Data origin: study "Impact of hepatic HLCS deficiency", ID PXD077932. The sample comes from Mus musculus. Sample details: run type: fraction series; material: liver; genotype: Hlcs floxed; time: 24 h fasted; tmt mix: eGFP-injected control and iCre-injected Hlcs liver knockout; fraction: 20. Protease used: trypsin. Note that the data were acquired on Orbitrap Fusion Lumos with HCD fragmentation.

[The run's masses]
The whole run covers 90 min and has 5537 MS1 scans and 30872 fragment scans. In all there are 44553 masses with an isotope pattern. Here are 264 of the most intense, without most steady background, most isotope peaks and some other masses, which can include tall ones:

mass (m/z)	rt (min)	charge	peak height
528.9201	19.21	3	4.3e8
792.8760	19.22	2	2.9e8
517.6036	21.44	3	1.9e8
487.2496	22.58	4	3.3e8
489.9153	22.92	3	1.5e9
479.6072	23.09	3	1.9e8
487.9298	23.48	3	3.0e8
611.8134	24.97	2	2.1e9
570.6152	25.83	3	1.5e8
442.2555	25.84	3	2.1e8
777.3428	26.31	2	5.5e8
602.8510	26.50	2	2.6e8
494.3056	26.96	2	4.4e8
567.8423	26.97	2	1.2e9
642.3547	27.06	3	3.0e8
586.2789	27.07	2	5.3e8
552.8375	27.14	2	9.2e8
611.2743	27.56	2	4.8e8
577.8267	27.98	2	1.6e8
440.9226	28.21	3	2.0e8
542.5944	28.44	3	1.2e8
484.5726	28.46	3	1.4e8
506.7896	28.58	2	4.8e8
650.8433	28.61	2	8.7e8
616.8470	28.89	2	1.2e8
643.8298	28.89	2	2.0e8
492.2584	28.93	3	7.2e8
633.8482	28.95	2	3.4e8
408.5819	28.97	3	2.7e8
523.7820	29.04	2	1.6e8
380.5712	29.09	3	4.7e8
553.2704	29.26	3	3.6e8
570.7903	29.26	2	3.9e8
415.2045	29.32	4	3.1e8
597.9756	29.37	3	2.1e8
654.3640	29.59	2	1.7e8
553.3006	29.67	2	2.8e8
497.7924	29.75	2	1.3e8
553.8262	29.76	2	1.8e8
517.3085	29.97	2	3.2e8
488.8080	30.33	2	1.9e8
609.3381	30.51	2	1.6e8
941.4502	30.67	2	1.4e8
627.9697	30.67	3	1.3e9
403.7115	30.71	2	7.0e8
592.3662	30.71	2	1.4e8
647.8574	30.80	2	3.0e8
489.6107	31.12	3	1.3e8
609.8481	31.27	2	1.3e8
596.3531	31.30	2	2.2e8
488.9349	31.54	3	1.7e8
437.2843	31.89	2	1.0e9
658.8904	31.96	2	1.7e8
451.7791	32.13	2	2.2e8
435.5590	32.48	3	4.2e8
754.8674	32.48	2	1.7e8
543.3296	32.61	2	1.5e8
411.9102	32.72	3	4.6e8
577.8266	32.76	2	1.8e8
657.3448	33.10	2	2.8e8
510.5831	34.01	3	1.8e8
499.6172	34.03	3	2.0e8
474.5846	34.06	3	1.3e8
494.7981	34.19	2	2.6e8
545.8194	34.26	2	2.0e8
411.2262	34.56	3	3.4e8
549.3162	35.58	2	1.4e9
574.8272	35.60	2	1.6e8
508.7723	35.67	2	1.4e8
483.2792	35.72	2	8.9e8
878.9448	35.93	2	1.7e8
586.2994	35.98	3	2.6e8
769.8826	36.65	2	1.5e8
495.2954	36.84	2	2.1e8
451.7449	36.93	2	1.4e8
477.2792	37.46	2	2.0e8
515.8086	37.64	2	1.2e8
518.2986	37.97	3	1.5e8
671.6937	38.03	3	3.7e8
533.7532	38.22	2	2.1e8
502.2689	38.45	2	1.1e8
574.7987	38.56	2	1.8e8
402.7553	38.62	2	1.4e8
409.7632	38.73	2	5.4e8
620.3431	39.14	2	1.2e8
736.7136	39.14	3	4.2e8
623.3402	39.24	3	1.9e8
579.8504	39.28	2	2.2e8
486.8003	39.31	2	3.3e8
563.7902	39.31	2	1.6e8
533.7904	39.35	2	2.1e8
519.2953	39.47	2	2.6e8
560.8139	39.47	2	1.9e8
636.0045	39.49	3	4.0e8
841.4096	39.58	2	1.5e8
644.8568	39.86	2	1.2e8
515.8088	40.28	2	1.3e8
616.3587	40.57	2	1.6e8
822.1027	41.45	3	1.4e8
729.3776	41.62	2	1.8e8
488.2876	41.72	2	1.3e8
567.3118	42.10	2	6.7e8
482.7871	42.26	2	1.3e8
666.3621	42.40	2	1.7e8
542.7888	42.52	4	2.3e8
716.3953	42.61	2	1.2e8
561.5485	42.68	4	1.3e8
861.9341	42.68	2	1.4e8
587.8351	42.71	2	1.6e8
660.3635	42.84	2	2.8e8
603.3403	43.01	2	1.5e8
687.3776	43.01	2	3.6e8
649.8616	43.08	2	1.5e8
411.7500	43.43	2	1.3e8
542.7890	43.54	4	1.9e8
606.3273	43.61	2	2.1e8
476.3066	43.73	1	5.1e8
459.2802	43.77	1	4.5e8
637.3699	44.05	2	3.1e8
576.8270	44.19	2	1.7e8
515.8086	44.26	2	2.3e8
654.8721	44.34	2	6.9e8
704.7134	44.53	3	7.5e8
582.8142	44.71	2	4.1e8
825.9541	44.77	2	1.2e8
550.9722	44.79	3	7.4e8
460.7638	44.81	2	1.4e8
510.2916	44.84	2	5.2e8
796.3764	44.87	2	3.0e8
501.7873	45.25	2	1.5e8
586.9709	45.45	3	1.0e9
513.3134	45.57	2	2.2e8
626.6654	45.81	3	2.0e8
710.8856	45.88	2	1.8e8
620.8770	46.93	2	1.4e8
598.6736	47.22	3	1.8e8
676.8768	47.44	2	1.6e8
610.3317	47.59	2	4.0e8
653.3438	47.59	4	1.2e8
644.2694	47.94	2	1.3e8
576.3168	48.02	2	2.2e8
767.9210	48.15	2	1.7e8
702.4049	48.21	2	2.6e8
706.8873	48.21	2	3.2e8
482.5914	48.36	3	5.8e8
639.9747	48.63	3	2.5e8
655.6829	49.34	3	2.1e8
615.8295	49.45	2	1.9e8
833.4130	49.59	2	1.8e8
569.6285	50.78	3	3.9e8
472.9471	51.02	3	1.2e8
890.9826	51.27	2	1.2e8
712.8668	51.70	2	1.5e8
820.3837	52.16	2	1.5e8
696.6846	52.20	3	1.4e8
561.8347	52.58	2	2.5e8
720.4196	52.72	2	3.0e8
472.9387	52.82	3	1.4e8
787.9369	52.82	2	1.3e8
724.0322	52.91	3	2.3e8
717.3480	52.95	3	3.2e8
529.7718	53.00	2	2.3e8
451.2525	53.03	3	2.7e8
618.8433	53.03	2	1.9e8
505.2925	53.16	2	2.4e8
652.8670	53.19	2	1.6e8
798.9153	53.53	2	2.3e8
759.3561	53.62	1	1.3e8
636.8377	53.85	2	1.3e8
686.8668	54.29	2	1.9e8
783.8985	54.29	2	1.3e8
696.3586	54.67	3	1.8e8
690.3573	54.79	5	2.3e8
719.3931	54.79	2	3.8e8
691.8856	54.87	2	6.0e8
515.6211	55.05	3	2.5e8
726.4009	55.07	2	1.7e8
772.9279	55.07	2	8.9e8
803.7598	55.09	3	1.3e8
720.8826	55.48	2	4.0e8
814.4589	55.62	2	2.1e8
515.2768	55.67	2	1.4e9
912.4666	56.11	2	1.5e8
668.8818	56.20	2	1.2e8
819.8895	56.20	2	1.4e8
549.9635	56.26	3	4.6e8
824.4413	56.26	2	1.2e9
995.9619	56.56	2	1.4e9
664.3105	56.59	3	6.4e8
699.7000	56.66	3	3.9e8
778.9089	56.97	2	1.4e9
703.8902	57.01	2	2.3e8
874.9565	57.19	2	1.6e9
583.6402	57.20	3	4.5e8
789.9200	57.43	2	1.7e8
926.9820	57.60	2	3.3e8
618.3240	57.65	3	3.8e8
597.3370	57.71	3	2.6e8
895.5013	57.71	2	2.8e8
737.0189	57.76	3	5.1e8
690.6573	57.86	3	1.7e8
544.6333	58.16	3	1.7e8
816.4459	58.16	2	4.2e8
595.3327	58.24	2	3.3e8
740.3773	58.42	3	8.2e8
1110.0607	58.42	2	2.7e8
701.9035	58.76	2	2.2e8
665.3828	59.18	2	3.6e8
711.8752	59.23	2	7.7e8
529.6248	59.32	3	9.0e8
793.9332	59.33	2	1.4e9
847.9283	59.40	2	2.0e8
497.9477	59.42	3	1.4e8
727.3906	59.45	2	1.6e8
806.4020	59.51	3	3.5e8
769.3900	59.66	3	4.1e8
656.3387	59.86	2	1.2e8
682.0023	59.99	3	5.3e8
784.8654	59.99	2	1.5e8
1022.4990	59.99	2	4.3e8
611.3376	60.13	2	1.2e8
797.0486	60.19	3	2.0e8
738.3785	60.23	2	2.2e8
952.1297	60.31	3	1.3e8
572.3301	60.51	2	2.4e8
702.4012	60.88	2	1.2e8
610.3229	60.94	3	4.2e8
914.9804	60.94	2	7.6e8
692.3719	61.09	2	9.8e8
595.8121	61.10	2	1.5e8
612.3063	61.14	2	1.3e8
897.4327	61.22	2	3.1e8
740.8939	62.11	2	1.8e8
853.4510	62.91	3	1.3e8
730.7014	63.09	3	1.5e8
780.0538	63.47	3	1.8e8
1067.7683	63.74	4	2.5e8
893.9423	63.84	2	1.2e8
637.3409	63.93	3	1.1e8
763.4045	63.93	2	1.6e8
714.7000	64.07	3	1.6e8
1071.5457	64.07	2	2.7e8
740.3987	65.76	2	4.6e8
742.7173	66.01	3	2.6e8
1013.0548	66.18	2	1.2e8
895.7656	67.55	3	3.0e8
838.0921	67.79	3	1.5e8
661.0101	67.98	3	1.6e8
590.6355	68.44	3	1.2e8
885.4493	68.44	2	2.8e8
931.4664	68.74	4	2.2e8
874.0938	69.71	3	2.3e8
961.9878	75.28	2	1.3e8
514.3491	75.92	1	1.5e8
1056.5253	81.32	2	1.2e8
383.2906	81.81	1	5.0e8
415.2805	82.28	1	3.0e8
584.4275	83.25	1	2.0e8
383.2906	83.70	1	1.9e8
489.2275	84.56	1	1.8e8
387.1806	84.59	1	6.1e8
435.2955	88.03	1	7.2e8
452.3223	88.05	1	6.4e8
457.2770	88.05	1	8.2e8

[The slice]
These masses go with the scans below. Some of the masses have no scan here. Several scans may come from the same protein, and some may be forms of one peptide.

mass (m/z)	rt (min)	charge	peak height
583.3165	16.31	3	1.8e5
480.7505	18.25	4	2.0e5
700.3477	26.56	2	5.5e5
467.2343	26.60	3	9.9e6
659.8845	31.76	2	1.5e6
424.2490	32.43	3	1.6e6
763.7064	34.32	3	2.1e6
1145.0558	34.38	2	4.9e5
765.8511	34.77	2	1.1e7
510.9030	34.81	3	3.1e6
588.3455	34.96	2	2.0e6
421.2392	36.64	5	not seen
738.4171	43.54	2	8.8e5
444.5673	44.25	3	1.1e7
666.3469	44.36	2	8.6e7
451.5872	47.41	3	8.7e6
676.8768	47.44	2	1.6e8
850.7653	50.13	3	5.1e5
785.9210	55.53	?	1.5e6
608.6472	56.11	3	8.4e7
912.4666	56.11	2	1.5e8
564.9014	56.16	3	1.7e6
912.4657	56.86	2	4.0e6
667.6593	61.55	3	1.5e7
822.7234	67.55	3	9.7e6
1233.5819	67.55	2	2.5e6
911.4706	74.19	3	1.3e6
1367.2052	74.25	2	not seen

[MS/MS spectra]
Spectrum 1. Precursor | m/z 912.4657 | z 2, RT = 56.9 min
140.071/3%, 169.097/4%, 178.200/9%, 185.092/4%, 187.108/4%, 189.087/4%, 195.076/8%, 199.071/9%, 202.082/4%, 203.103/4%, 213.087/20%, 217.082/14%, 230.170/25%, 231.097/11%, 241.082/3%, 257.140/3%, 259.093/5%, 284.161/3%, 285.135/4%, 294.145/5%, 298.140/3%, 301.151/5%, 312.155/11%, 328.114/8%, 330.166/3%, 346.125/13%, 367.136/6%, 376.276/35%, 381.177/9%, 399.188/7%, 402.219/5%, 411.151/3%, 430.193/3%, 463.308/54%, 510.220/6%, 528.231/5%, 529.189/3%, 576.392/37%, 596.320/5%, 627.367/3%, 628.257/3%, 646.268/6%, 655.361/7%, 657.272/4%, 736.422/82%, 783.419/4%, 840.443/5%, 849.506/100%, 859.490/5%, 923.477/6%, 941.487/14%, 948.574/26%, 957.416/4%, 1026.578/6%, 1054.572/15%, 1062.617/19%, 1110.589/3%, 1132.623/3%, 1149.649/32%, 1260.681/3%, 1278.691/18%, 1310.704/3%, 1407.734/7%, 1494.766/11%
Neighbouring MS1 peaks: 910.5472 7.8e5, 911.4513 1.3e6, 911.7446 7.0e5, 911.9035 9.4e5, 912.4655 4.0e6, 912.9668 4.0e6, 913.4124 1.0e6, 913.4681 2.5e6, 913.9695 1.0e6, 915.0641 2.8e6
Likeliest peptide: ETVSEESNVLC[Carbamidomethyl]LSK[TMT6plex]
Chance of being right: 99%
Protein: Elongation factor 2 (Eef2, P58252)
Fragment ions:
int(VS-18)	169.097
int(VS)	187.108
int(SE-28)	189.087
int(SE-18)	199.071
int(SN)	202.082
a2	203.103
b2-18	213.087
int(SE)	217.082
tag ion	230.170
b2	231.097
int(EE-18)	241.082
int(EE)	259.093
int(SNV)	301.151
b3-18	312.155
int(SEE-18)	328.114
b3	330.166
int(SEE)	346.125
y1	376.276
b4-18	399.188
int(ESNV)	430.193
y2	463.308
b5-18	528.231
y3	576.392
b6-18	657.272
y4	736.422
y5	849.506
y6	948.574
b9-18	957.416
y7	1062.617
y8-17	1132.623
y8	1149.649
y9-18	1260.681
y9	1278.691
y10	1407.734
y11	1494.766

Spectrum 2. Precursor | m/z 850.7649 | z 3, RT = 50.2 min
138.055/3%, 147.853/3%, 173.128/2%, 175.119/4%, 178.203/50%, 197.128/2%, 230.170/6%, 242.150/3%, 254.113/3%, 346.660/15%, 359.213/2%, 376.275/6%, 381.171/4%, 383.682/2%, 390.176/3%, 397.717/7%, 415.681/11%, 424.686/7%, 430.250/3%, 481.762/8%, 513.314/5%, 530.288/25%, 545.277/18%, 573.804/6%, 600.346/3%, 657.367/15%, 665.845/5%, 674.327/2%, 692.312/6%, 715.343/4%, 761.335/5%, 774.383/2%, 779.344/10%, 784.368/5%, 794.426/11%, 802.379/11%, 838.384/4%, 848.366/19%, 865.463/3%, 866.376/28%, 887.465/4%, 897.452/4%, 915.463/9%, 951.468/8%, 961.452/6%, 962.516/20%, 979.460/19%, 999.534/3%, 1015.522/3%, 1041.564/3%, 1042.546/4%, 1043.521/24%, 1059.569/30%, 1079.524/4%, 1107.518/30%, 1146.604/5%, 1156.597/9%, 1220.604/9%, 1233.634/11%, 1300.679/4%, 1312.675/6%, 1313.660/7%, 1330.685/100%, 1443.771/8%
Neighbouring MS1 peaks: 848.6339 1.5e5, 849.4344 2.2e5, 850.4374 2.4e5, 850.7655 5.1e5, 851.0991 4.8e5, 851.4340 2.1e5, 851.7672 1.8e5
Likeliest peptide: [TMT6plex]-EADM[Oxidation]SSIQIPSSPPAHGSPQLR
Chance of being right: 99%
Protein: Serine/threonine-protein phosphatase 6 regulatory subunit 1 (Ppp6r1, Q7TSI3)
Fragment ions:
y1	175.119
tag ion	230.170
int(IQ)	242.150
b1	359.213
y7(2+)	397.717
b2	430.250
y9(2+)	481.762
y4	513.314
y10(2+)	530.288
b3	545.277
y11(2+)	573.804
y5	600.346
y6	657.367
y13(2+)	665.845
b4	692.312
b5-64	715.343
b5-18	761.335
b5	779.344
y7	794.426
b6-64	802.379
a6	838.384
b6-18	848.366
y8	865.463
b6	866.376
b7-64	915.463
a7	951.468
b7-18	961.452
y9	962.516
b7	979.460
y10-18	1041.564
y10-17	1042.546
b8-64	1043.521
y10	1059.569
a8	1079.524
b8	1107.518
y11	1146.604
b9-64	1156.597
b9	1220.604
y12	1233.634
y13-18	1312.675
y13-17	1313.660
y13	1330.685
y14	1443.771

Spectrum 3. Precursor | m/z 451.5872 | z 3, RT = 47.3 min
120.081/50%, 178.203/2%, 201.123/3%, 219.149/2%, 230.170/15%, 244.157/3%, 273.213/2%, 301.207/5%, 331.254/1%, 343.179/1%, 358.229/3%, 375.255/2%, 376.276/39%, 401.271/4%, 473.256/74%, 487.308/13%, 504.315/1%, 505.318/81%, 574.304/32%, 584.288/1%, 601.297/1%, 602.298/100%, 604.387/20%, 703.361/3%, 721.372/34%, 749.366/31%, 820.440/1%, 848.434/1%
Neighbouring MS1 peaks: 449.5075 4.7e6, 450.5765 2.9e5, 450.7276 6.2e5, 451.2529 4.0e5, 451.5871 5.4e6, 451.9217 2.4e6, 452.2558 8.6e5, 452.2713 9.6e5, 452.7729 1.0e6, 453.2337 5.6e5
Likeliest peptide: [TMT6plex]-AGDEFVEK[TMT6plex]
Chance of being right: 99%
Protein: Hydroxyacyl-coenzyme A dehydrogenase, mitochondrial (Hadh, Q61425)
Fragment ions:
immonium F	120.081
tag ion	230.170
y2-18(2+)	244.157
a1	273.213
b1	301.207
b2	358.229
y1	376.276
b3	473.256
y2-18	487.308
y2	505.318
a4	574.304
b4-18	584.288
b4	602.298
y3	604.387
a5	721.372
b5	749.366
a6	820.440
b6	848.434

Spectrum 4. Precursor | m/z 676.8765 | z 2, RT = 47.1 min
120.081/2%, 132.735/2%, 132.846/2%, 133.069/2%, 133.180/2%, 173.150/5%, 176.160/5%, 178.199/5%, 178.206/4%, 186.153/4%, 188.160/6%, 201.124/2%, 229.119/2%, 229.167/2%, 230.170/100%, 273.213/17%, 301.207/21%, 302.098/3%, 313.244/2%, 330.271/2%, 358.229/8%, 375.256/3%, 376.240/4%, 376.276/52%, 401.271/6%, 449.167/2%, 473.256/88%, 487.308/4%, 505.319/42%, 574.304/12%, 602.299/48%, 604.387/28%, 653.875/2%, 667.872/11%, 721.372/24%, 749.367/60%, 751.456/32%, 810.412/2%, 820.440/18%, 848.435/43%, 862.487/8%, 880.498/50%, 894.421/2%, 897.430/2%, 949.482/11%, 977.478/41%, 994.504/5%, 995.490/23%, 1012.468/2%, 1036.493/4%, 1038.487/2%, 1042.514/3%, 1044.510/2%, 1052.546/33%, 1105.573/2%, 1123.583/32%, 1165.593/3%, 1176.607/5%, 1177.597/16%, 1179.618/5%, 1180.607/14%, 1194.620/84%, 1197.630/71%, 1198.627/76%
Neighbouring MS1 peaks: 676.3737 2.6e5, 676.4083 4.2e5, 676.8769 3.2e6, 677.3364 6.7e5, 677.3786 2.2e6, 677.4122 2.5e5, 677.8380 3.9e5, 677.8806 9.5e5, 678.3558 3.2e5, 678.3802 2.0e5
Same neutral mass as scan 3, at another charge and at about the same time. The peaks in common include scan 3's b2, b3, b4, b5, b6, y1, y2 and y3.
Likeliest peptide: [TMT6plex]-AGDEFVEK[TMT6plex]
Chance of being right: 99%
Protein: Hydroxyacyl-coenzyme A dehydrogenase, mitochondrial (Hadh, Q61425)
Fragment ions:
immonium F	120.081
int(VE-28)	201.124
int(VE)	229.119
tag ion	230.170
a1	273.213
b1	301.207
int(GDE)	302.098
b2	358.229
y1	376.276
int(GDEF)	449.167
b3	473.256
y2-18	487.308
y2	505.319
a4	574.304
b4	602.299
y3	604.387
precursor-18(2+)	667.872
a5	721.372
b5	749.367
y4	751.456
a6	820.440
b6	848.435
y5-18	862.487
y5	880.498
a7	949.482
b7	977.478
y7	1052.546

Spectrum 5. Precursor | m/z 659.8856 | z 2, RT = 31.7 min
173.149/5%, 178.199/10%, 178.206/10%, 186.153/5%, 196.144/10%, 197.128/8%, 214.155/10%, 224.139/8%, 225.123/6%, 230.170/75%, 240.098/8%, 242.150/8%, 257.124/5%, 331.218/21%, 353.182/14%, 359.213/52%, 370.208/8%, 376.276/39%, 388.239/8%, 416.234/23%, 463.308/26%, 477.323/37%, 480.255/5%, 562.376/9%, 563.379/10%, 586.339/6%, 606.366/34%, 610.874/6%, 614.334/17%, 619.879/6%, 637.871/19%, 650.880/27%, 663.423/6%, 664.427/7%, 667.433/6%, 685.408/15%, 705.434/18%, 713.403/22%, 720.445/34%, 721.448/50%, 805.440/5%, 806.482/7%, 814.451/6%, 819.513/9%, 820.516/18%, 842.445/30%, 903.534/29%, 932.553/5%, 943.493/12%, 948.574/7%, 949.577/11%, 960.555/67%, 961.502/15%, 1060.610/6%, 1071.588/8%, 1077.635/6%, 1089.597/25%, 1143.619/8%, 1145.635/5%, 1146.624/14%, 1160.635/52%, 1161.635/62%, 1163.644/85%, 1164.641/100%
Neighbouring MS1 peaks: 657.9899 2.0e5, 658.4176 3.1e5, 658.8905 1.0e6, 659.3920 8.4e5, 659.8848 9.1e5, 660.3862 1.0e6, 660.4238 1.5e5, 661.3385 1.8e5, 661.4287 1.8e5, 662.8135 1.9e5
Likeliest peptide: [TMT6plex]-EGPTVETK[TMT6plex]
Chance of being right: 99%
Protein: Uncharacterized protein KIAA1143 homolog (Q8K039)
Fragment ions:
tag ion	230.170
a1	331.218
b1	359.213
y1	376.276
a2	388.239
b2	416.234
y2	477.323
a4	586.339
y3	606.366
b4	614.334
precursor-18(2+)	650.880
a5	685.408
y4	705.434
b5	713.403
y5	806.482
a6	814.451
b6	842.445
y6	903.534
b7	943.493
y7	960.555

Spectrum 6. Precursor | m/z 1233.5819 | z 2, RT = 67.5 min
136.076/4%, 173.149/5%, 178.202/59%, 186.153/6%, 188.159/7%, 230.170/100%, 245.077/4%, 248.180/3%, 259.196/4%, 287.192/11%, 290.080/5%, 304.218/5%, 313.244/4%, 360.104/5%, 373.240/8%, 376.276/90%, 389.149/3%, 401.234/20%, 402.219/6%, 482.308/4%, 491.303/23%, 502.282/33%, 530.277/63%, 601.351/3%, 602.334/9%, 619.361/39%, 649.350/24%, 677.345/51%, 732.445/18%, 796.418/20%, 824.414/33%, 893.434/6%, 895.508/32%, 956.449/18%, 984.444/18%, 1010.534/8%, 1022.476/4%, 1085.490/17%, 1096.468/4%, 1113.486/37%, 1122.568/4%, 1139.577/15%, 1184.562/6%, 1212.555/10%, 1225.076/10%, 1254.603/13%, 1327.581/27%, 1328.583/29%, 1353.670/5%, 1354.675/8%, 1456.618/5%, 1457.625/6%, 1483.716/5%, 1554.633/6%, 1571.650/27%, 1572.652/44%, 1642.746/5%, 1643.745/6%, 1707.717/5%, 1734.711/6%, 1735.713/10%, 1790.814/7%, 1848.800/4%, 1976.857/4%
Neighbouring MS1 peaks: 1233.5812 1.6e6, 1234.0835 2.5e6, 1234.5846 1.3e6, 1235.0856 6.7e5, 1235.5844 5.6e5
Likeliest peptide: [TMT6plex]-GNEFFC[Carbamidomethyl]EVDEDYIQDK[TMT6plex]
Chance of being right: 99%
Protein: Casein kinase II subunit beta (Csnk2b, P67871)
Fragment ions:
immonium Y	136.076
tag ion	230.170
int(DE)	245.077
a1	259.196
b1	287.192
int(C[Carbamidomethyl]E)	290.080
int(DED)	360.104
a2	373.240
y1	376.276
int(C[Carbamidomethyl]EV)	389.149
b2	401.234
y2	491.303
a3	502.282
b3	530.277
y3-18	601.351
y3-17	602.334
y3	619.361
a4	649.350
b4	677.345
y4	732.445
a5	796.418
b5	824.414
y5	895.508
a6	956.449
b6	984.444
y6	1010.534
a7	1085.490
b7-17	1096.468
b7	1113.486
y7	1139.577
a8	1184.562
b8	1212.555
precursor-17(2+)	1225.076
y8	1254.603
b9	1327.581
b9 M+1	1328.583
y9	1353.670
y9 M+1	1354.675
b10	1456.618
b10 M+1	1457.625
b11-17	1554.633
b11	1571.650
b11 M+1	1572.652
y11	1642.746
y11 M+1	1643.745
b12	1734.711
b12 M+1	1735.713

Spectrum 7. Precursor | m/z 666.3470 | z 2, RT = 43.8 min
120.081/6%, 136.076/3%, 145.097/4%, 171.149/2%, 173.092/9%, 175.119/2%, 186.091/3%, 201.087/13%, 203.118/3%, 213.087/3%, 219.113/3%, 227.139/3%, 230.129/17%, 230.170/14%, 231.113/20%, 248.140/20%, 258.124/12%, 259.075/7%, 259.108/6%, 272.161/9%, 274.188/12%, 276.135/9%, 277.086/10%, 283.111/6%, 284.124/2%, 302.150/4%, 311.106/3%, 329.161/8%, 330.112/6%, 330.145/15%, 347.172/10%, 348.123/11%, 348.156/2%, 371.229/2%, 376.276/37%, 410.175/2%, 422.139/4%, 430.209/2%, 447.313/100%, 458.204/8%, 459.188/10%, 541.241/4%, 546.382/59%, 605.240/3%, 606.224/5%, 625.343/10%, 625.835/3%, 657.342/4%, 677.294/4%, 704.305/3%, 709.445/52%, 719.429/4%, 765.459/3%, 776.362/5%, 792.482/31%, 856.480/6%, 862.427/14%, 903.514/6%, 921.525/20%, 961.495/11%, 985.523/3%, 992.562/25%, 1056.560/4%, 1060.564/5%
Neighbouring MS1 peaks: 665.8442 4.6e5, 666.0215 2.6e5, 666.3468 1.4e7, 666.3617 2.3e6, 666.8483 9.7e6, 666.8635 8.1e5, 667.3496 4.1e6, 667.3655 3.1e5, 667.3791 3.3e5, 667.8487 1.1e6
Likeliest peptide: QFAEM[Oxidation]YVAK[TMT6plex]
Chance of being right: 99%
Protein: Elongation factor 2 (Eef2, P58252)
Fragment ions:
immonium F	120.081
immonium Y	136.076
int(AE-28)	173.092
int(AE)	201.087
int(FA)	219.113
tag ion	230.170
a2	248.140
b2-18	258.124
int(EM[Oxidation]-18)	259.075
b2-17	259.108
b2	276.135
int(EM[Oxidation])	277.086
int(M[Oxidation]Y-28)	283.111
int(M[Oxidation]Y)	311.106
b3-18	329.161
int(AEM[Oxidation]-18)	330.112
b3-17	330.145
b3	347.172
int(AEM[Oxidation])	348.123
int(FAE)	348.156
y1	376.276
int(M[Oxidation]YV)	410.175
y2	447.313
b4-18	458.204
b4-17	459.188
y3	546.382
b5-18	605.240
b5-17	606.224
precursor-18(2+)	657.342
y4	709.445
y5-64	792.482
y5	856.480
y6-64	921.525
y6	985.523
y7-64	992.562
y7	1056.560

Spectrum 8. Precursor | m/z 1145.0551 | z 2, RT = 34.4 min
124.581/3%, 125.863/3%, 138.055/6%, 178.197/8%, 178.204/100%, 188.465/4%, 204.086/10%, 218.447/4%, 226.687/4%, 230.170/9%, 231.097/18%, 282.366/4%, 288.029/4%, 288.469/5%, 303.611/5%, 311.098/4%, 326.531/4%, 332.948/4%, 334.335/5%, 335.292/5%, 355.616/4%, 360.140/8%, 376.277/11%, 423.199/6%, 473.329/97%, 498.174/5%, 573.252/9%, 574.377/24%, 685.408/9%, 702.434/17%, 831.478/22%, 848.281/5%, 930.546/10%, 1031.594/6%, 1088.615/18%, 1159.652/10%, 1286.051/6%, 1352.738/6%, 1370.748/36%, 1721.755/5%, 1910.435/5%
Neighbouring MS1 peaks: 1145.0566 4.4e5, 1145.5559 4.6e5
Likeliest peptide: TEENVSDGSPNAGTVEQTPK[TMT6plex]
Chance of being right: 99%
Protein: Cyclin-dependent kinase inhibitor 1B (Cdkn1b, P46414)
Fragment ions:
tag ion	230.170
b2	231.097
b3	360.140
y1	376.277
y2	473.329
b5	573.252
y3	574.377
y4-17	685.408
y4	702.434
y5	831.478
y6	930.546
y7	1031.594
y8	1088.615
y9	1159.652
y11-18	1352.738
y11	1370.748

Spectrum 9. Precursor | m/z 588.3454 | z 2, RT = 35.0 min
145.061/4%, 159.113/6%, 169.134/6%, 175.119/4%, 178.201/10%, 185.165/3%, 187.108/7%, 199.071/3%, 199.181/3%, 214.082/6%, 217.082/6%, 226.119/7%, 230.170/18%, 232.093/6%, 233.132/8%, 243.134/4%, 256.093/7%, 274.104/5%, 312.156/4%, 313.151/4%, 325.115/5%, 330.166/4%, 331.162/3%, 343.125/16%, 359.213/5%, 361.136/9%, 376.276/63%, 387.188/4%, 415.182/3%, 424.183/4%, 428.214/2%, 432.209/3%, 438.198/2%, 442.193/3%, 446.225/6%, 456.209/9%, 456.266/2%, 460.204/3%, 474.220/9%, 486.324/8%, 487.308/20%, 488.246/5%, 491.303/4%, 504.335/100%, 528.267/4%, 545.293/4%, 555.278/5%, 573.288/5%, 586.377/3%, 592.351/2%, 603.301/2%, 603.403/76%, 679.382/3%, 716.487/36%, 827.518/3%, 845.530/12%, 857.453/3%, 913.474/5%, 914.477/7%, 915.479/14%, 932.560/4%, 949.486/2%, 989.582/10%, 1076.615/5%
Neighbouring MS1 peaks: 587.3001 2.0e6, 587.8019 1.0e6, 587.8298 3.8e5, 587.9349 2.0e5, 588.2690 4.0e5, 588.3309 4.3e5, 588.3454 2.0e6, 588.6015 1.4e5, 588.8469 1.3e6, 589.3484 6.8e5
Likeliest peptide: VSGSELVQK[TMT6plex]
Chance of being right: 99%
Protein: 26S proteasome regulatory subunit 8 (Psmc5, P62196)
Fragment ions:
int(SG)	145.061
a2	159.113
b2	187.108
int(SE-18)	199.071
int(SGS-18)	214.082
int(SE)	217.082
b3-18	226.119
tag ion	230.170
int(SGS)	232.093
int(EL)	243.134
int(GSE-18)	256.093
int(GSE)	274.104
int(SEL-18)	312.156
b4-18	313.151
int(SEL)	330.166
b4	331.162
int(SGSE)	361.136
y1	376.276
int(GSEL)	387.188
a5	432.209
b5-18	442.193
b5	460.204
y2-18	486.324
y2-17	487.308
y2	504.335
a6	545.293
b6-18	555.278
b6	573.288
y3-17	586.377
y3	603.403
y4	716.487
y5-18	827.518
y5	845.530
y6	932.560
y7	989.582
y8	1076.615

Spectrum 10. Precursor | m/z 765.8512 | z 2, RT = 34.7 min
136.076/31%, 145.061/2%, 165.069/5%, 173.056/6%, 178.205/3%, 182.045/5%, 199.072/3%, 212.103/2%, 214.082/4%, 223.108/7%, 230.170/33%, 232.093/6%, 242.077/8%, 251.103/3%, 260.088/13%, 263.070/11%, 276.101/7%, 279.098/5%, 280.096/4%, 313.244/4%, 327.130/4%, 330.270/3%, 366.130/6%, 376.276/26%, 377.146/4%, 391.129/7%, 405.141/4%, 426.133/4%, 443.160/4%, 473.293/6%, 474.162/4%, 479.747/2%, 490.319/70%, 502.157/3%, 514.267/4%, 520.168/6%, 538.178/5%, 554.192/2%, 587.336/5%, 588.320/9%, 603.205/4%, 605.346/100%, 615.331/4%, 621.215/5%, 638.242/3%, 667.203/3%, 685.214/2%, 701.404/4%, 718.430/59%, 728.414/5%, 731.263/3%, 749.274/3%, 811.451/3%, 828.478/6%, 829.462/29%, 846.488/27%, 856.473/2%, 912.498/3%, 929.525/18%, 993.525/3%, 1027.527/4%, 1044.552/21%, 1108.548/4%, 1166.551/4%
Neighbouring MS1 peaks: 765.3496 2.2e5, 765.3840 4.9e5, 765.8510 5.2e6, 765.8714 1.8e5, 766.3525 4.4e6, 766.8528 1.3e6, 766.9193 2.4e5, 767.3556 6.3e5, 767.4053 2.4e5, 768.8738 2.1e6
Likeliest peptide: DGSYDM[Oxidation]QIDNK[TMT6plex]
Chance of being right: 99%
Protein: Methylcrotonoyl-CoA carboxylase subunit alpha, mitochondrial (Mccc1, Q99MR8)
Fragment ions:
immonium Y	136.076
a2	145.061
b2	173.056
int(SY-28)	223.108
tag ion	230.170
a3	232.093
b3-18	242.077
int(SY)	251.103
b3	260.088
int(DM[Oxidation])	263.070
int(M[Oxidation]Q)	276.101
int(YD)	279.098
int(SYD)	366.130
y1	376.276
int(DM[Oxidation]Q)	391.129
b4-18	405.141
int(YDM[Oxidation])	426.133
y2-17	473.293
y2	490.319
b5-18	520.168
b5	538.178
int(YDM[Oxidation]Q)	554.192
y3-18	587.336
y3-17	588.320
y3	605.346
b6-64	621.215
b6-18	667.203
b6	685.214
y4-17	701.404
y4	718.430
b7-64	749.274
y5-18	828.478
y5-17	829.462
y5	846.488
y6-64	929.525
y6	993.525
y7-64	1044.552
y7	1108.548

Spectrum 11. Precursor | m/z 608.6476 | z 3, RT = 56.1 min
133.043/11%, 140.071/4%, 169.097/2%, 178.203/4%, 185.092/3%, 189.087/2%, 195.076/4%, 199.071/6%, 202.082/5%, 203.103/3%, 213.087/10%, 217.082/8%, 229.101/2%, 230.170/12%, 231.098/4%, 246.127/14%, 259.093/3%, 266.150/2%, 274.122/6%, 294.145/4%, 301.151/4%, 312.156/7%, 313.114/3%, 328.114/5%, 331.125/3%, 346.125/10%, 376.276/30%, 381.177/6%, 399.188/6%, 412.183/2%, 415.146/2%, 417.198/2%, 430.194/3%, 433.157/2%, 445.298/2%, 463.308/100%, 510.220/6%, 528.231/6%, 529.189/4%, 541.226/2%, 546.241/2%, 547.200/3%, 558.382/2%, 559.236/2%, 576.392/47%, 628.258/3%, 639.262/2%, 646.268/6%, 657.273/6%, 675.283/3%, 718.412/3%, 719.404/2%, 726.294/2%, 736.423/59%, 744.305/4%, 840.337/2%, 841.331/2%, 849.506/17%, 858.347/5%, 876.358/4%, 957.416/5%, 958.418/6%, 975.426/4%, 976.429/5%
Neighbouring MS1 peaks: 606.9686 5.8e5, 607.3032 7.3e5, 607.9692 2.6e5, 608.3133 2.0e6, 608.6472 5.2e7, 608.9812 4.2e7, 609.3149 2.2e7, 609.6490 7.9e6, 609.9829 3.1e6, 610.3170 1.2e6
The same neutral mass as scan 1, in a different charge state. The peaks in common include scan 1's b2, y1, y2, y3, y4 and y5.
Likeliest peptide: ETVSEESNVLC[Carbamidomethyl]LSK[TMT6plex]
Chance of being right: 99%
Protein: Elongation factor 2 (Eef2, P58252)
Fragment ions:
immonium C(cam)	133.043
int(SE-28)	189.087
int(SE-18)	199.071
int(SN)	202.082
a2	203.103
b2-18	213.087
int(SE)	217.082
tag ion	230.170
b2	231.098
int(LC[Carbamidomethyl]-28)	246.127
int(EE)	259.093
int(LC[Carbamidomethyl])	274.122
int(SNV)	301.151
b3-18	312.156
int(ESN-18)	313.114
int(SEE-18)	328.114
int(ESN)	331.125
int(SEE)	346.125
y1	376.276
b4-18	399.188
b4	417.198
int(ESNV)	430.194
int(SEES)	433.157
y2-18	445.298
y2	463.308
b5-18	528.231
b5	546.241
y3-18	558.382
y3	576.392
b6-18	657.273
b6	675.283
y4-18	718.412
y4	736.423
b7-18	744.305
y5	849.506
b8-18	858.347
b8	876.358
b9-18	957.416
b9-18 M+1	958.418
b9	975.426
b9 M+1	976.429

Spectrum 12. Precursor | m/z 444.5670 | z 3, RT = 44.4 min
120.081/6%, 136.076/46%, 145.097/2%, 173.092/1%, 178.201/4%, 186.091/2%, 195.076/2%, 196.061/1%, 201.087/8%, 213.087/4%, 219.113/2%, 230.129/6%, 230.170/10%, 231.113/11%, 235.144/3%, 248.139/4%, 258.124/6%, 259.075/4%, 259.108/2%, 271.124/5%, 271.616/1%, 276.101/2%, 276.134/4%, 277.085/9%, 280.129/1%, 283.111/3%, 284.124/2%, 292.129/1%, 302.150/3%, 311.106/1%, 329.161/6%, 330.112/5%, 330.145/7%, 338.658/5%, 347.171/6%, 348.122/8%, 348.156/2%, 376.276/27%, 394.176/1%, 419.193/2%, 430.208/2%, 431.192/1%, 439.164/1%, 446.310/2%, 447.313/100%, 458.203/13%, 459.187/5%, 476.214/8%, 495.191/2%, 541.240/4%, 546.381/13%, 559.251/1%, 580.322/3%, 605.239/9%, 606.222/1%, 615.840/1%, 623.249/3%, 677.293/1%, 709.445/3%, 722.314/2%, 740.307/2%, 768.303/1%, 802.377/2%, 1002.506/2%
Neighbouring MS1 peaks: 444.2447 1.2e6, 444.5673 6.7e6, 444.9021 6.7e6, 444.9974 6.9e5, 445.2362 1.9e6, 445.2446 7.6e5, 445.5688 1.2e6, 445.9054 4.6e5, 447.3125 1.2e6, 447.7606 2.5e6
Same neutral mass as scan 7, at another charge. Shared peaks include that scan's b2, b3, y1, y2, y3 and y4.
Likeliest peptide: QFAEM[Oxidation]YVAK[TMT6plex]
Chance of being right: 99%
Protein: Elongation factor 2 (Eef2, P58252)
Fragment ions:
immonium F	120.081
immonium Y	136.076
int(AE-28)	173.092
int(AE)	201.087
int(FA)	219.113
tag ion	230.170
a2	248.139
b2-18	258.124
int(EM[Oxidation]-18)	259.075
b2-17	259.108
b2	276.134
int(EM[Oxidation])	277.085
int(M[Oxidation]Y-28)	283.111
int(M[Oxidation]Y)	311.106
b3-18	329.161
int(AEM[Oxidation]-18)	330.112
b3-17	330.145
b3	347.171
int(AEM[Oxidation])	348.122
int(FAE)	348.156
y1	376.276
y2	447.313
b4-18	458.203
b4-17	459.187
b4	476.214
int(FAEM[Oxidation])	495.191
y3	546.381
b5-64	559.251
b5-18	605.239
b5-17	606.222
b5	623.249
y4	709.445
b6-64	722.314
b6-18	768.303

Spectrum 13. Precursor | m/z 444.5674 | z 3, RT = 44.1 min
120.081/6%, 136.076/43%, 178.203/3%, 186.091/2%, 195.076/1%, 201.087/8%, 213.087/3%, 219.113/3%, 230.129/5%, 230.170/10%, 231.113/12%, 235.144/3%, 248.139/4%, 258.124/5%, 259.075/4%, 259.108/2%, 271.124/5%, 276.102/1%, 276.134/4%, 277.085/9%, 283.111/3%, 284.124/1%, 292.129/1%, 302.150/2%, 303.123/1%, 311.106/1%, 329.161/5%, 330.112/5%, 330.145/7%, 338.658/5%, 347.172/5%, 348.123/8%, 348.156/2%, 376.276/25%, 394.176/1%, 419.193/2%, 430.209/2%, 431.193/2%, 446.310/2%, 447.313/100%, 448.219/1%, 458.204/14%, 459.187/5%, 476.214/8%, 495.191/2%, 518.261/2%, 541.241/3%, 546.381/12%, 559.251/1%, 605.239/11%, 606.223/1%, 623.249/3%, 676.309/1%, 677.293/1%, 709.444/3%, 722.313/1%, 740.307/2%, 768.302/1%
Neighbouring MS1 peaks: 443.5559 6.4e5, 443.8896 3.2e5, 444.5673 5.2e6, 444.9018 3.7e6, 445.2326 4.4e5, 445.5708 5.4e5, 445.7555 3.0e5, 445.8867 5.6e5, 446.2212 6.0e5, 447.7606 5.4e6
The same neutral mass as scan 7, in a different charge state and at about the same time. Shared peaks include that scan's b2, b3, y1, y2, y3 and y4.
Likeliest peptide: QFAEM[Oxidation]YVAK[TMT6plex]
Chance of being right: 99%
Protein: Elongation factor 2 (Eef2, P58252)
Fragment ions:
immonium F	120.081
immonium Y	136.076
int(AE)	201.087
int(FA)	219.113
tag ion	230.170
a2	248.139
b2-18	258.124
int(EM[Oxidation]-18)	259.075
b2-17	259.108
b2	276.134
int(EM[Oxidation])	277.085
int(M[Oxidation]Y-28)	283.111
int(M[Oxidation]Y)	311.106
b3-18	329.161
int(AEM[Oxidation]-18)	330.112
b3-17	330.145
b3	347.172
int(AEM[Oxidation])	348.123
int(FAE)	348.156
y1	376.276
y2	447.313
a4	448.219
b4-18	458.204
b4-17	459.187
b4	476.214
int(FAEM[Oxidation])	495.191
y3	546.381
b5-64	559.251
b5-18	605.239
b5-17	606.223
b5	623.249
y4	709.444
b6-64	722.313
b6-18	768.302

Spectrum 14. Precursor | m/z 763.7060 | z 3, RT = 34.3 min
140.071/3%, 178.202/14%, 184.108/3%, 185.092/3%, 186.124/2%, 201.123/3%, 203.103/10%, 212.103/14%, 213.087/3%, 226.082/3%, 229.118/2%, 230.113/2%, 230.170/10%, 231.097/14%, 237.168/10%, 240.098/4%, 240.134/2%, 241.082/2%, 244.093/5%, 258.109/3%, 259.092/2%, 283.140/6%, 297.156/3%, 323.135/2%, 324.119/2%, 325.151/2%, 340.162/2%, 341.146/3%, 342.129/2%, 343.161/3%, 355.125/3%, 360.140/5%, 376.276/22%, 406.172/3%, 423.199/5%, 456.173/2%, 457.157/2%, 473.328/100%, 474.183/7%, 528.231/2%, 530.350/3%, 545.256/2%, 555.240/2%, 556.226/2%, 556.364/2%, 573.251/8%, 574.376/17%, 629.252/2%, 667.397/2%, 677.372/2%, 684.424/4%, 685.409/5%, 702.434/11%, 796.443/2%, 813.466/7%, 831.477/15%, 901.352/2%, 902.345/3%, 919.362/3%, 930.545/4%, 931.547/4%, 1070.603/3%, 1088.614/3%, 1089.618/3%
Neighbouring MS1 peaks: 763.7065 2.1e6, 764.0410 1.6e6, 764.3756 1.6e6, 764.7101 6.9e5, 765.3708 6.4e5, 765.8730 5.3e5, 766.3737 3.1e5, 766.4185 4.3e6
The same neutral mass as scan 8, at another charge and at about the same time. The peaks in common include scan 8's b5, y1, y2, y3, y4, y5, y6 and y8.
Likeliest peptide: TEENVSDGSPNAGTVEQTPK[TMT6plex]
Chance of being right: 99%
Protein: Cyclin-dependent kinase inhibitor 1B (Cdkn1b, P46414)
Fragment ions:
int(PN-28)	184.108
int(SP)	185.092
int(TV)	201.123
a2	203.103
int(PN)	212.103
b2-18	213.087
int(EN-18)	226.082
int(VE)	229.118
int(QT)	230.113
tag ion	230.170
b2	231.097
y2(2+)	237.168
int(EQ-18)	240.098
int(EE-18)	241.082
int(EN)	244.093
int(EQ)	258.109
int(EE)	259.092
int(PNA)	283.140
int(ENV-18)	325.151
int(PNAG)	340.162
b3-18	342.129
int(ENV)	343.161
b3	360.140
y1	376.276
b4-18	456.173
b4-17	457.157
y2	473.328
b4	474.183
a5	545.256
b5-18	555.240
b5-17	556.226
y3-18	556.364
b5	573.251
y3	574.376
y4-18	684.424
y4-17	685.409
y4	702.434
y5-18	813.466
y5	831.477
b9-18	901.352
b9-17	902.345
b9	919.362
y6	930.545
y6 M+1	931.547
y8-18	1070.603
y8	1088.614
y8 M+1	1089.618

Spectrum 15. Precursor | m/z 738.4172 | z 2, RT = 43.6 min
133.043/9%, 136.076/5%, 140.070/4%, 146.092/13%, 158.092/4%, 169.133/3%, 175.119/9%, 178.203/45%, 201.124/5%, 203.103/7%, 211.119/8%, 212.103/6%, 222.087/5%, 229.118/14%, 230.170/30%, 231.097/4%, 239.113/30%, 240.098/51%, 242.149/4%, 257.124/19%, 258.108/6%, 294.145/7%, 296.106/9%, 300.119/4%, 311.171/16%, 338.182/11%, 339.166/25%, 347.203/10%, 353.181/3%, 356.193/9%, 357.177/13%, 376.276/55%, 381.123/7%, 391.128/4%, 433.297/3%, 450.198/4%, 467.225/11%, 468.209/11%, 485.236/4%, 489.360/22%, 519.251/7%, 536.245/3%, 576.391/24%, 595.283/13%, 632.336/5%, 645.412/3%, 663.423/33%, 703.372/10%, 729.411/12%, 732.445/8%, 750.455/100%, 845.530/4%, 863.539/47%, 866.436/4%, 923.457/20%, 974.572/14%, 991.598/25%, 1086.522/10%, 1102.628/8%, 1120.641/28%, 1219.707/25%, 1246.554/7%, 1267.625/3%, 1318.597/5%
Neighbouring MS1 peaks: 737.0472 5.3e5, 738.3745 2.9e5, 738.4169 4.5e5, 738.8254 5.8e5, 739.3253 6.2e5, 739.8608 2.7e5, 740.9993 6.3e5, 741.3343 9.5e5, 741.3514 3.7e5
Likeliest peptide: QQVEQLSSSLK[TMT6plex]
Chance of being right: 99%
Protein: Nuclear mitotic apparatus protein 1 (Numa1, E9Q7G0)
Fragment ions:
int(LS)	201.124
int(VE)	229.118
tag ion	230.170
b2-18	239.113
b2-17	240.098
int(QL)	242.149
b2	257.124
int(EQ)	258.108
b3-18	338.182
b3-17	339.166
b3	356.193
int(QVE)	357.177
y1	376.276
b4-18	467.225
b4-17	468.209
b4	485.236
y2	489.360
y3	576.391
b5-18	595.283
y4-18	645.412
y4	663.423
precursor-18(2+)	729.411
y5-18	732.445
y5	750.455
y6-18	845.530
y6	863.539
y7-17	974.572
y7	991.598
y8-18	1102.628
y8	1120.641
y9	1219.707

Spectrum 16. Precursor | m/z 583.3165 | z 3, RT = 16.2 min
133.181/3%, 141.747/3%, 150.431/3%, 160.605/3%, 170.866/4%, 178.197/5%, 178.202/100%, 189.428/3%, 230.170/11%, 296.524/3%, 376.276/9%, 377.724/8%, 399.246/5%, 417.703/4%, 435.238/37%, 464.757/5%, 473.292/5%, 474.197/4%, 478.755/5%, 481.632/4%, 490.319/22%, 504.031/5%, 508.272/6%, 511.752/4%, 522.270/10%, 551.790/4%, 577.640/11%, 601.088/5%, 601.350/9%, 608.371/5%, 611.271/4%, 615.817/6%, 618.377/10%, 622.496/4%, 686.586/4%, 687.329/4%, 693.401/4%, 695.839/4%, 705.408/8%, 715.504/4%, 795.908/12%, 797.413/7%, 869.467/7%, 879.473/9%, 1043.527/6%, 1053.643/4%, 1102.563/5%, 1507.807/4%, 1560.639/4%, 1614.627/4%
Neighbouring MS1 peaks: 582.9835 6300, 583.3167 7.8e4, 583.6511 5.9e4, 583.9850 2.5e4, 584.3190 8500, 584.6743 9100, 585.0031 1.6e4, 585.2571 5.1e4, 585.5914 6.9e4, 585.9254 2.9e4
Likeliest peptide: [TMT6plex]-RPAAEDSSSQNK[TMT6plex]
Chance of being right: 99%
Protein: Cyclin-dependent kinase inhibitor 1B (Cdkn1b, P46414)
Fragment ions:
tag ion	230.170
y1	376.276
b5(2+)	377.724
b6(2+)	435.238
y2-17	473.292
b7(2+)	478.755
y2	490.319
b8(2+)	522.270
precursor-17(3+)	577.640
y3-17	601.350
b4-17	608.371
y3	618.377
y4	705.408
b6	869.467
y6	879.473
b8	1043.527

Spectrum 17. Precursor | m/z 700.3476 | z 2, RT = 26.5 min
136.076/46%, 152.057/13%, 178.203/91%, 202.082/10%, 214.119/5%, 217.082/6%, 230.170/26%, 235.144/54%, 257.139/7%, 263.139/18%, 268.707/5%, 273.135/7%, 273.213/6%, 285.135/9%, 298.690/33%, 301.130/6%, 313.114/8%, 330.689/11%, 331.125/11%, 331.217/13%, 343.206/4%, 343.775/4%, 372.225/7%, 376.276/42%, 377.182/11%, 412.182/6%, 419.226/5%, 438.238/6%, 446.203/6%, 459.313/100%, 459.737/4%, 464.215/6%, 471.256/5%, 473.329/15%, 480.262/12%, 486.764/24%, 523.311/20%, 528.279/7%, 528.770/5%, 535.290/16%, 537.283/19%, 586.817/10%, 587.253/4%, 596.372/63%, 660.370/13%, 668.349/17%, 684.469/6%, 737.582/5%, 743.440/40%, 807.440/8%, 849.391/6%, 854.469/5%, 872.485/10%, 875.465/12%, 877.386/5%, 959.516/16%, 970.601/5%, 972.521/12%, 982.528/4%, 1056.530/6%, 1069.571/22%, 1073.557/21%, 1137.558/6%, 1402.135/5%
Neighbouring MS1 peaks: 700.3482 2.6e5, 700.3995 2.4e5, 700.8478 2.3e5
Likeliest peptide: YVNSEFHM[Oxidation]K[TMT6plex]
Chance of being right: 99%
Protein: Cytochrome P450 2A12 (Cyp2a12, P56593)
Fragment ions:
immonium Y	136.076
tag ion	230.170
a2	235.144
b2	263.139
int(NSE-18)	313.114
int(NSE)	331.125
y1	376.276
b3	377.182
b4-18	446.203
y2-64	459.313
y5-18(2+)	459.737
b4	464.215
y2	523.311
y3-64	596.372
y3	660.370
precursor-64(2+)	668.349
y4-64	743.440
y4	807.440
a7	849.391
y5-64	872.485
b7	877.386
y6-64	959.516
y7-64	1073.557
y7	1137.558

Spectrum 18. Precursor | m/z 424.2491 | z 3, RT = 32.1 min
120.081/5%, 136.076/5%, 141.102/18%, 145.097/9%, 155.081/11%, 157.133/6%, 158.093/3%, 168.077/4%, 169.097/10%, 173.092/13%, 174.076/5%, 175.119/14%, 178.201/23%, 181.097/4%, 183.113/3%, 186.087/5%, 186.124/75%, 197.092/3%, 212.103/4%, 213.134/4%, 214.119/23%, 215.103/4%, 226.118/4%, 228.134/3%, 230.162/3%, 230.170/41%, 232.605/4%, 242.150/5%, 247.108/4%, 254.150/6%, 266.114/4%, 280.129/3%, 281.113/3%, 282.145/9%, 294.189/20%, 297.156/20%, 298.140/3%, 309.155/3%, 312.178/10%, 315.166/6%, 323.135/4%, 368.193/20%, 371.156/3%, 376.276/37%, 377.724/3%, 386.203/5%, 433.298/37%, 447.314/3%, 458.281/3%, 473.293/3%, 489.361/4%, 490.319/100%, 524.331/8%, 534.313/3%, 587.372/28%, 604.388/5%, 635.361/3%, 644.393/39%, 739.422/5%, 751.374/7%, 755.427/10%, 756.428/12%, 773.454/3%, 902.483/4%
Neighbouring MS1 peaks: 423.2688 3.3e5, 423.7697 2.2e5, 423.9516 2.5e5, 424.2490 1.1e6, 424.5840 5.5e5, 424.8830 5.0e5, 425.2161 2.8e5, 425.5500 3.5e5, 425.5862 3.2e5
Likeliest peptide: NVTAIQGPGGK[TMT6plex]
Chance of being right: 99%
Protein: Isocitrate dehydrogenase [NAD] subunit alpha, mitochondrial (Idh3a, Q9D6R2)
Fragment ions:
int(TA-28)	145.097
int(GP)	155.081
int(QG-28)	158.093
int(TA)	173.092
int(QG)	186.087
a2	186.124
b2-17	197.092
int(GPG)	212.103
b2	214.119
tag ion	230.170
int(IQ)	242.150
y4(2+)	294.189
b3-18	297.156
b3-17	298.140
b3	315.166
b4-18	368.193
y1	376.276
b4	386.203
y2	433.298
y3-17	473.293
y3	490.319
y4	587.372
y5	644.393
y6-17	755.427

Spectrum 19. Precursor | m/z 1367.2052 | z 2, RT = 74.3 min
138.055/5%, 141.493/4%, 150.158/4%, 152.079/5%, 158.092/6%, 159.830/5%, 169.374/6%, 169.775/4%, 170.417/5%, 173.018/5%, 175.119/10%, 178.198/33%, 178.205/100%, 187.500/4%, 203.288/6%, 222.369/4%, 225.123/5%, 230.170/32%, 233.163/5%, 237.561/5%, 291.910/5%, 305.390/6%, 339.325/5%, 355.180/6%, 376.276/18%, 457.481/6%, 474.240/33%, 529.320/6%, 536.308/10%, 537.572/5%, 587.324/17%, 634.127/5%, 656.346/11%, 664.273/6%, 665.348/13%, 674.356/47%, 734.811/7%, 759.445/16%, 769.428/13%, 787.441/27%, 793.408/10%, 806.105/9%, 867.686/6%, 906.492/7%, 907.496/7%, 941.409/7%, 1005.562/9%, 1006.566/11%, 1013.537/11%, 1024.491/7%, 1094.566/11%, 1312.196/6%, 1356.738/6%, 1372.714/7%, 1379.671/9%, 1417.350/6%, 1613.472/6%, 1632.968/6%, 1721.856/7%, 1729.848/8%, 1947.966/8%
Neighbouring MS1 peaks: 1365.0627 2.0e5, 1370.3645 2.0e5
Likeliest peptide: [TMT6plex]-EDLSLPELLDEEDVLQEC[Carbamidomethyl]K[TMT6plex] with an M+1 precursor
Chance of being right: 99%
Protein: Serine/threonine-protein phosphatase 6 regulatory subunit 1 (Ppp6r1, Q7TSI3)
Fragment ions:
tag ion	230.170
y1	376.276
b2	474.240
y2	536.308
b3	587.324
b4-18	656.346
y3	665.348
b4	674.356
a5	759.445
b5-18	769.428
b5	787.441
y4	793.408
y5	906.492
y5 M+1	907.496
y6	1005.562
y6 M+1	1006.566
b7	1013.537

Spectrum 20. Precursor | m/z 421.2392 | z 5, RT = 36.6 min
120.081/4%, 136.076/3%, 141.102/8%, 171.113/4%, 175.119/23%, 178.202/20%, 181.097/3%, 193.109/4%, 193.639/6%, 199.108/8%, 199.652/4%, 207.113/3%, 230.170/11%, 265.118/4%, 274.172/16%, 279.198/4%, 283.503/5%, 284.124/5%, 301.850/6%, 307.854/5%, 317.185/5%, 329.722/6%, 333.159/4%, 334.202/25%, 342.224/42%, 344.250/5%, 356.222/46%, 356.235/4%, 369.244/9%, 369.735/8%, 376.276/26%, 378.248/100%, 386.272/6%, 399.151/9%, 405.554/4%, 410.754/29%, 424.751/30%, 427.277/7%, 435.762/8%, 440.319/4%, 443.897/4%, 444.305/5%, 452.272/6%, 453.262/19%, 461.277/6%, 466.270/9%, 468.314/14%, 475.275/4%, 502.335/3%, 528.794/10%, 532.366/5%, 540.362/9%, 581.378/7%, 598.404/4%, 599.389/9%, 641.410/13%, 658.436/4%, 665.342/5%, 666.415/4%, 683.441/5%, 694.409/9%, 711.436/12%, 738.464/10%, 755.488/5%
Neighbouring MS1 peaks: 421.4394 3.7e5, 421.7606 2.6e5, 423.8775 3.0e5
Likeliest peptide: [TMT6plex]-RVPEHTPADDPTLLRR
Chance of being right: 99%
Protein: Translation initiation factor eIF2B subunit delta (Eif2b4, Q61749)
Fragment ions:
int(TP-28)	171.113
y1	175.119
int(TP-18)	181.097
b1(2+)	193.639
int(TP)	199.108
tag ion	230.170
y4(2+)	279.198
b5(3+)	283.503
int(PAD)	284.124
b6(3+)	317.185
y5(2+)	329.722
b4(2+)	356.222
y6-18(2+)	369.244
y6-17(2+)	369.735
y6(2+)	378.248
b1	386.272
int(PADD)	399.151
b5(2+)	424.751
y3-17	427.277
y7(2+)	435.762
y3	444.305
b6-18(2+)	466.270
b2-17	468.314
b6(2+)	475.275
y9(2+)	528.794
y4-17	540.362
int(PTLLR)	581.378
y5-17	641.410
y5	658.436
b10-18(2+)	665.342
a4	683.441
b4-17	694.409
b4	711.436
y6-17	738.464
y6	755.488

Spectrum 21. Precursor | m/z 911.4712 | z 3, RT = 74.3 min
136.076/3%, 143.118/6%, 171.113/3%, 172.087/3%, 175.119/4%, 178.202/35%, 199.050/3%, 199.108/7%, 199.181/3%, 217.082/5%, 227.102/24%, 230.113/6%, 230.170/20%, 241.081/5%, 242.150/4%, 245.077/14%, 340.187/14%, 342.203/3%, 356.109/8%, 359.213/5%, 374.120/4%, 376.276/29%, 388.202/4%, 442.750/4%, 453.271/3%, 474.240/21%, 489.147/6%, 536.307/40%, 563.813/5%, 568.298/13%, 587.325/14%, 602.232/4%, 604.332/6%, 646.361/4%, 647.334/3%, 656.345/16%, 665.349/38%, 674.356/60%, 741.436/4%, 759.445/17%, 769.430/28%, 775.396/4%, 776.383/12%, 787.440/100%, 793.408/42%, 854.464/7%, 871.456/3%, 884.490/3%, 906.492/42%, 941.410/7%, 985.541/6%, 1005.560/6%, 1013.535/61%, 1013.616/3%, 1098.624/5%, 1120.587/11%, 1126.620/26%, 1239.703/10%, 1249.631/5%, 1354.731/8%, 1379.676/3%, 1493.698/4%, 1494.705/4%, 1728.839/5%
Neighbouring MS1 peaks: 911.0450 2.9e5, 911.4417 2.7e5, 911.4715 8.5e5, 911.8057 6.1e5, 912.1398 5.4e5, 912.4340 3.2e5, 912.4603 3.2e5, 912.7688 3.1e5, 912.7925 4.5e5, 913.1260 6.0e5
Likeliest peptide: [TMT6plex]-EDLSLPELLDEEDVLQEC[Carbamidomethyl]K[TMT6plex]
Chance of being right: 99%
Protein: Serine/threonine-protein phosphatase 6 regulatory subunit 1 (Ppp6r1, Q7TSI3)
Fragment ions:
int(PE-28)	199.108
int(DE-28)	217.082
int(PE)	227.102
tag ion	230.170
int(LQ)	242.150
int(DE)	245.077
int(LPE)	340.187
int(LLD)	342.203
int(DEE-18)	356.109
b1	359.213
int(DEE)	374.120
y1	376.276
y4-18(2+)	388.202
int(LPEL)	453.271
b2	474.240
int(DEED)	489.147
y2	536.307
int(PELLD)	568.298
b3	587.325
a4	646.361
y3-18	647.334
b4-18	656.345
y3	665.349
b4	674.356
a5	759.445
b5-18	769.430
y4-18	775.396
y4-17	776.383
b5	787.440
y4	793.408
b6	884.490
y5	906.492
a7	985.541
y6	1005.560
b7	1013.535
a8	1098.624
y7	1120.587
b8	1126.620
b9	1239.703
y8	1249.631
b10	1354.731
y10	1493.698
y10 M+1	1494.705

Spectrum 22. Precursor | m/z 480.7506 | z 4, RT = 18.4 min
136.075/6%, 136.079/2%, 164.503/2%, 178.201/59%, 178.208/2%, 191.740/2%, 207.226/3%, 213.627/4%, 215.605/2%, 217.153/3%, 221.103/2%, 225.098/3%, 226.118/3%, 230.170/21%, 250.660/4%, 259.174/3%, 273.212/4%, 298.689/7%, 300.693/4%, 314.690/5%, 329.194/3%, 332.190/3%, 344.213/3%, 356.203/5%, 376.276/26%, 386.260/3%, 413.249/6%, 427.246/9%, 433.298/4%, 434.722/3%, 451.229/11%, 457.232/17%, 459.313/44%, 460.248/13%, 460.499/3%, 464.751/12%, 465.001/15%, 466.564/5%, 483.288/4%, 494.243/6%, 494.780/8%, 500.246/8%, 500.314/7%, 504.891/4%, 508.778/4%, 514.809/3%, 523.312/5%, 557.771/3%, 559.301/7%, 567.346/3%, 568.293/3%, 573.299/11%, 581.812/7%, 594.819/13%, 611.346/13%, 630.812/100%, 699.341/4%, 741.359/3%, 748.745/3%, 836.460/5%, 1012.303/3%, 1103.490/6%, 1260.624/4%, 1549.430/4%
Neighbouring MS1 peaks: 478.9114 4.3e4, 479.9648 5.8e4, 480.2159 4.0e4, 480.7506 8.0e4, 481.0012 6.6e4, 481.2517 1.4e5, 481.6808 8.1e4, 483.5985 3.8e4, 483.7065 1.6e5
Likeliest peptide: [TMT6plex]-NRQPQYEDHM[Oxidation]K[TMT6plex]
Chance of being right: 99%
Protein: Cytochrome P450 2A12 (Cyp2a12, P56593)
Fragment ions:
immonium Y	136.075
tag ion	230.170
b2(2+)	250.660
b3(2+)	314.690
b1	344.213
y1	376.276
b5(2+)	427.246
y2-64	459.313
precursor-64(4+)	464.751
precursor-64(4+) M+1	465.001
b9(3+)	466.564
b2-17	483.288
b2	500.314
b6(2+)	508.778
y2	523.312
b7(2+)	573.299
b3-17	611.346
b8(2+)	630.812
b9(2+)	699.341
b5-17	836.460
b8	1260.624

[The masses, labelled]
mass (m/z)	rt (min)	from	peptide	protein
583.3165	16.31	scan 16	[TMT6plex]-RPAAEDSSSQNK[TMT6plex]	Cdkn1b
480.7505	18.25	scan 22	[TMT6plex]-NRQPQYEDHM[Oxidation]K[TMT6plex]	Cyp2a12
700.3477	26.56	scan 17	YVNSEFHM[Oxidation]K[TMT6plex]	Cyp2a12
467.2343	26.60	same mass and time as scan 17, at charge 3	YVNSEFHM[Oxidation]K[TMT6plex]	Cyp2a12
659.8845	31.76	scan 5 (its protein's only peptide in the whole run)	[TMT6plex]-EGPTVETK[TMT6plex]	Uncharacterized protein KIAA1143 homolog (Q8K039) (rests on one peptide)
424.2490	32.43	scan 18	NVTAIQGPGGK[TMT6plex]	Idh3a
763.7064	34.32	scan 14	TEENVSDGSPNAGTVEQTPK[TMT6plex]	Cdkn1b
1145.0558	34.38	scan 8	TEENVSDGSPNAGTVEQTPK[TMT6plex]	Cdkn1b
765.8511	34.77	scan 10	DGSYDM[Oxidation]QIDNK[TMT6plex]	Mccc1
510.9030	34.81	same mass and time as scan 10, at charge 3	DGSYDM[Oxidation]QIDNK[TMT6plex]	Mccc1
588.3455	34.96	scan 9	VSGSELVQK[TMT6plex]	Psmc5
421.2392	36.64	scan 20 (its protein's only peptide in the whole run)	[TMT6plex]-RVPEHTPADDPTLLRR	Eif2b4 (rests on one peptide)
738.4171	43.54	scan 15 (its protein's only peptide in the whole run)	QQVEQLSSSLK[TMT6plex]	Numa1 (rests on one peptide)
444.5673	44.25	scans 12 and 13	QFAEM[Oxidation]YVAK[TMT6plex]	Eef2
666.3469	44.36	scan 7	QFAEM[Oxidation]YVAK[TMT6plex]	Eef2
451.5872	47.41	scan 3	[TMT6plex]-AGDEFVEK[TMT6plex]	Hadh
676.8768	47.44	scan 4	[TMT6plex]-AGDEFVEK[TMT6plex]	Hadh
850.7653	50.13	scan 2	[TMT6plex]-EADM[Oxidation]SSIQIPSSPPAHGSPQLR	Ppp6r1
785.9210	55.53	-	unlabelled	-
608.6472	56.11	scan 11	ETVSEESNVLC[Carbamidomethyl]LSK[TMT6plex]	Eef2
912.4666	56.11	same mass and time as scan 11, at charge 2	ETVSEESNVLC[Carbamidomethyl]LSK[TMT6plex]	Eef2
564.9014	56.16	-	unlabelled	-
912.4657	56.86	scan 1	ETVSEESNVLC[Carbamidomethyl]LSK[TMT6plex]	Eef2
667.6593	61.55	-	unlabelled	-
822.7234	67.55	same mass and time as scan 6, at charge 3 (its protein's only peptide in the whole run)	[TMT6plex]-GNEFFC[Carbamidomethyl]EVDEDYIQDK[TMT6plex]	Csnk2b (rests on one peptide)
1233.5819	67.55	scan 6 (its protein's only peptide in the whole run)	[TMT6plex]-GNEFFC[Carbamidomethyl]EVDEDYIQDK[TMT6plex]	Csnk2b (rests on one peptide)
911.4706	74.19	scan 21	[TMT6plex]-EDLSLPELLDEEDVLQEC[Carbamidomethyl]K[TMT6plex]	Ppp6r1
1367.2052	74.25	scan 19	[TMT6plex]-EDLSLPELLDEEDVLQEC[Carbamidomethyl]K[TMT6plex] with an M+1 precursor	Ppp6r1

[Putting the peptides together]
- Scans 1, 7, 11, 12 and 13: 2 peptides of Elongation factor 2 (Eef2, P58252). These scans cover residues 227-235 and 581-594 of its 858 residues.
- Scans 2, 19 and 21: 2 peptides of Serine/threonine-protein phosphatase 6 regulatory subunit 1 (Ppp6r1, Q7TSI3). These scans cover residues 20-38 and 728-749 of its 856 residues.
- Scans 8, 14 and 16: 2 peptides of Cyclin-dependent kinase inhibitor 1B (Cdkn1b, P46414). These scans cover residues 154-165 and 170-189 of its 197 residues.
- Scans 17 and 22: 2 peptides of Cytochrome P450 2A12 (Cyp2a12, P56593). These scans cover residues 279-287 and 336-346 of its 492 residues.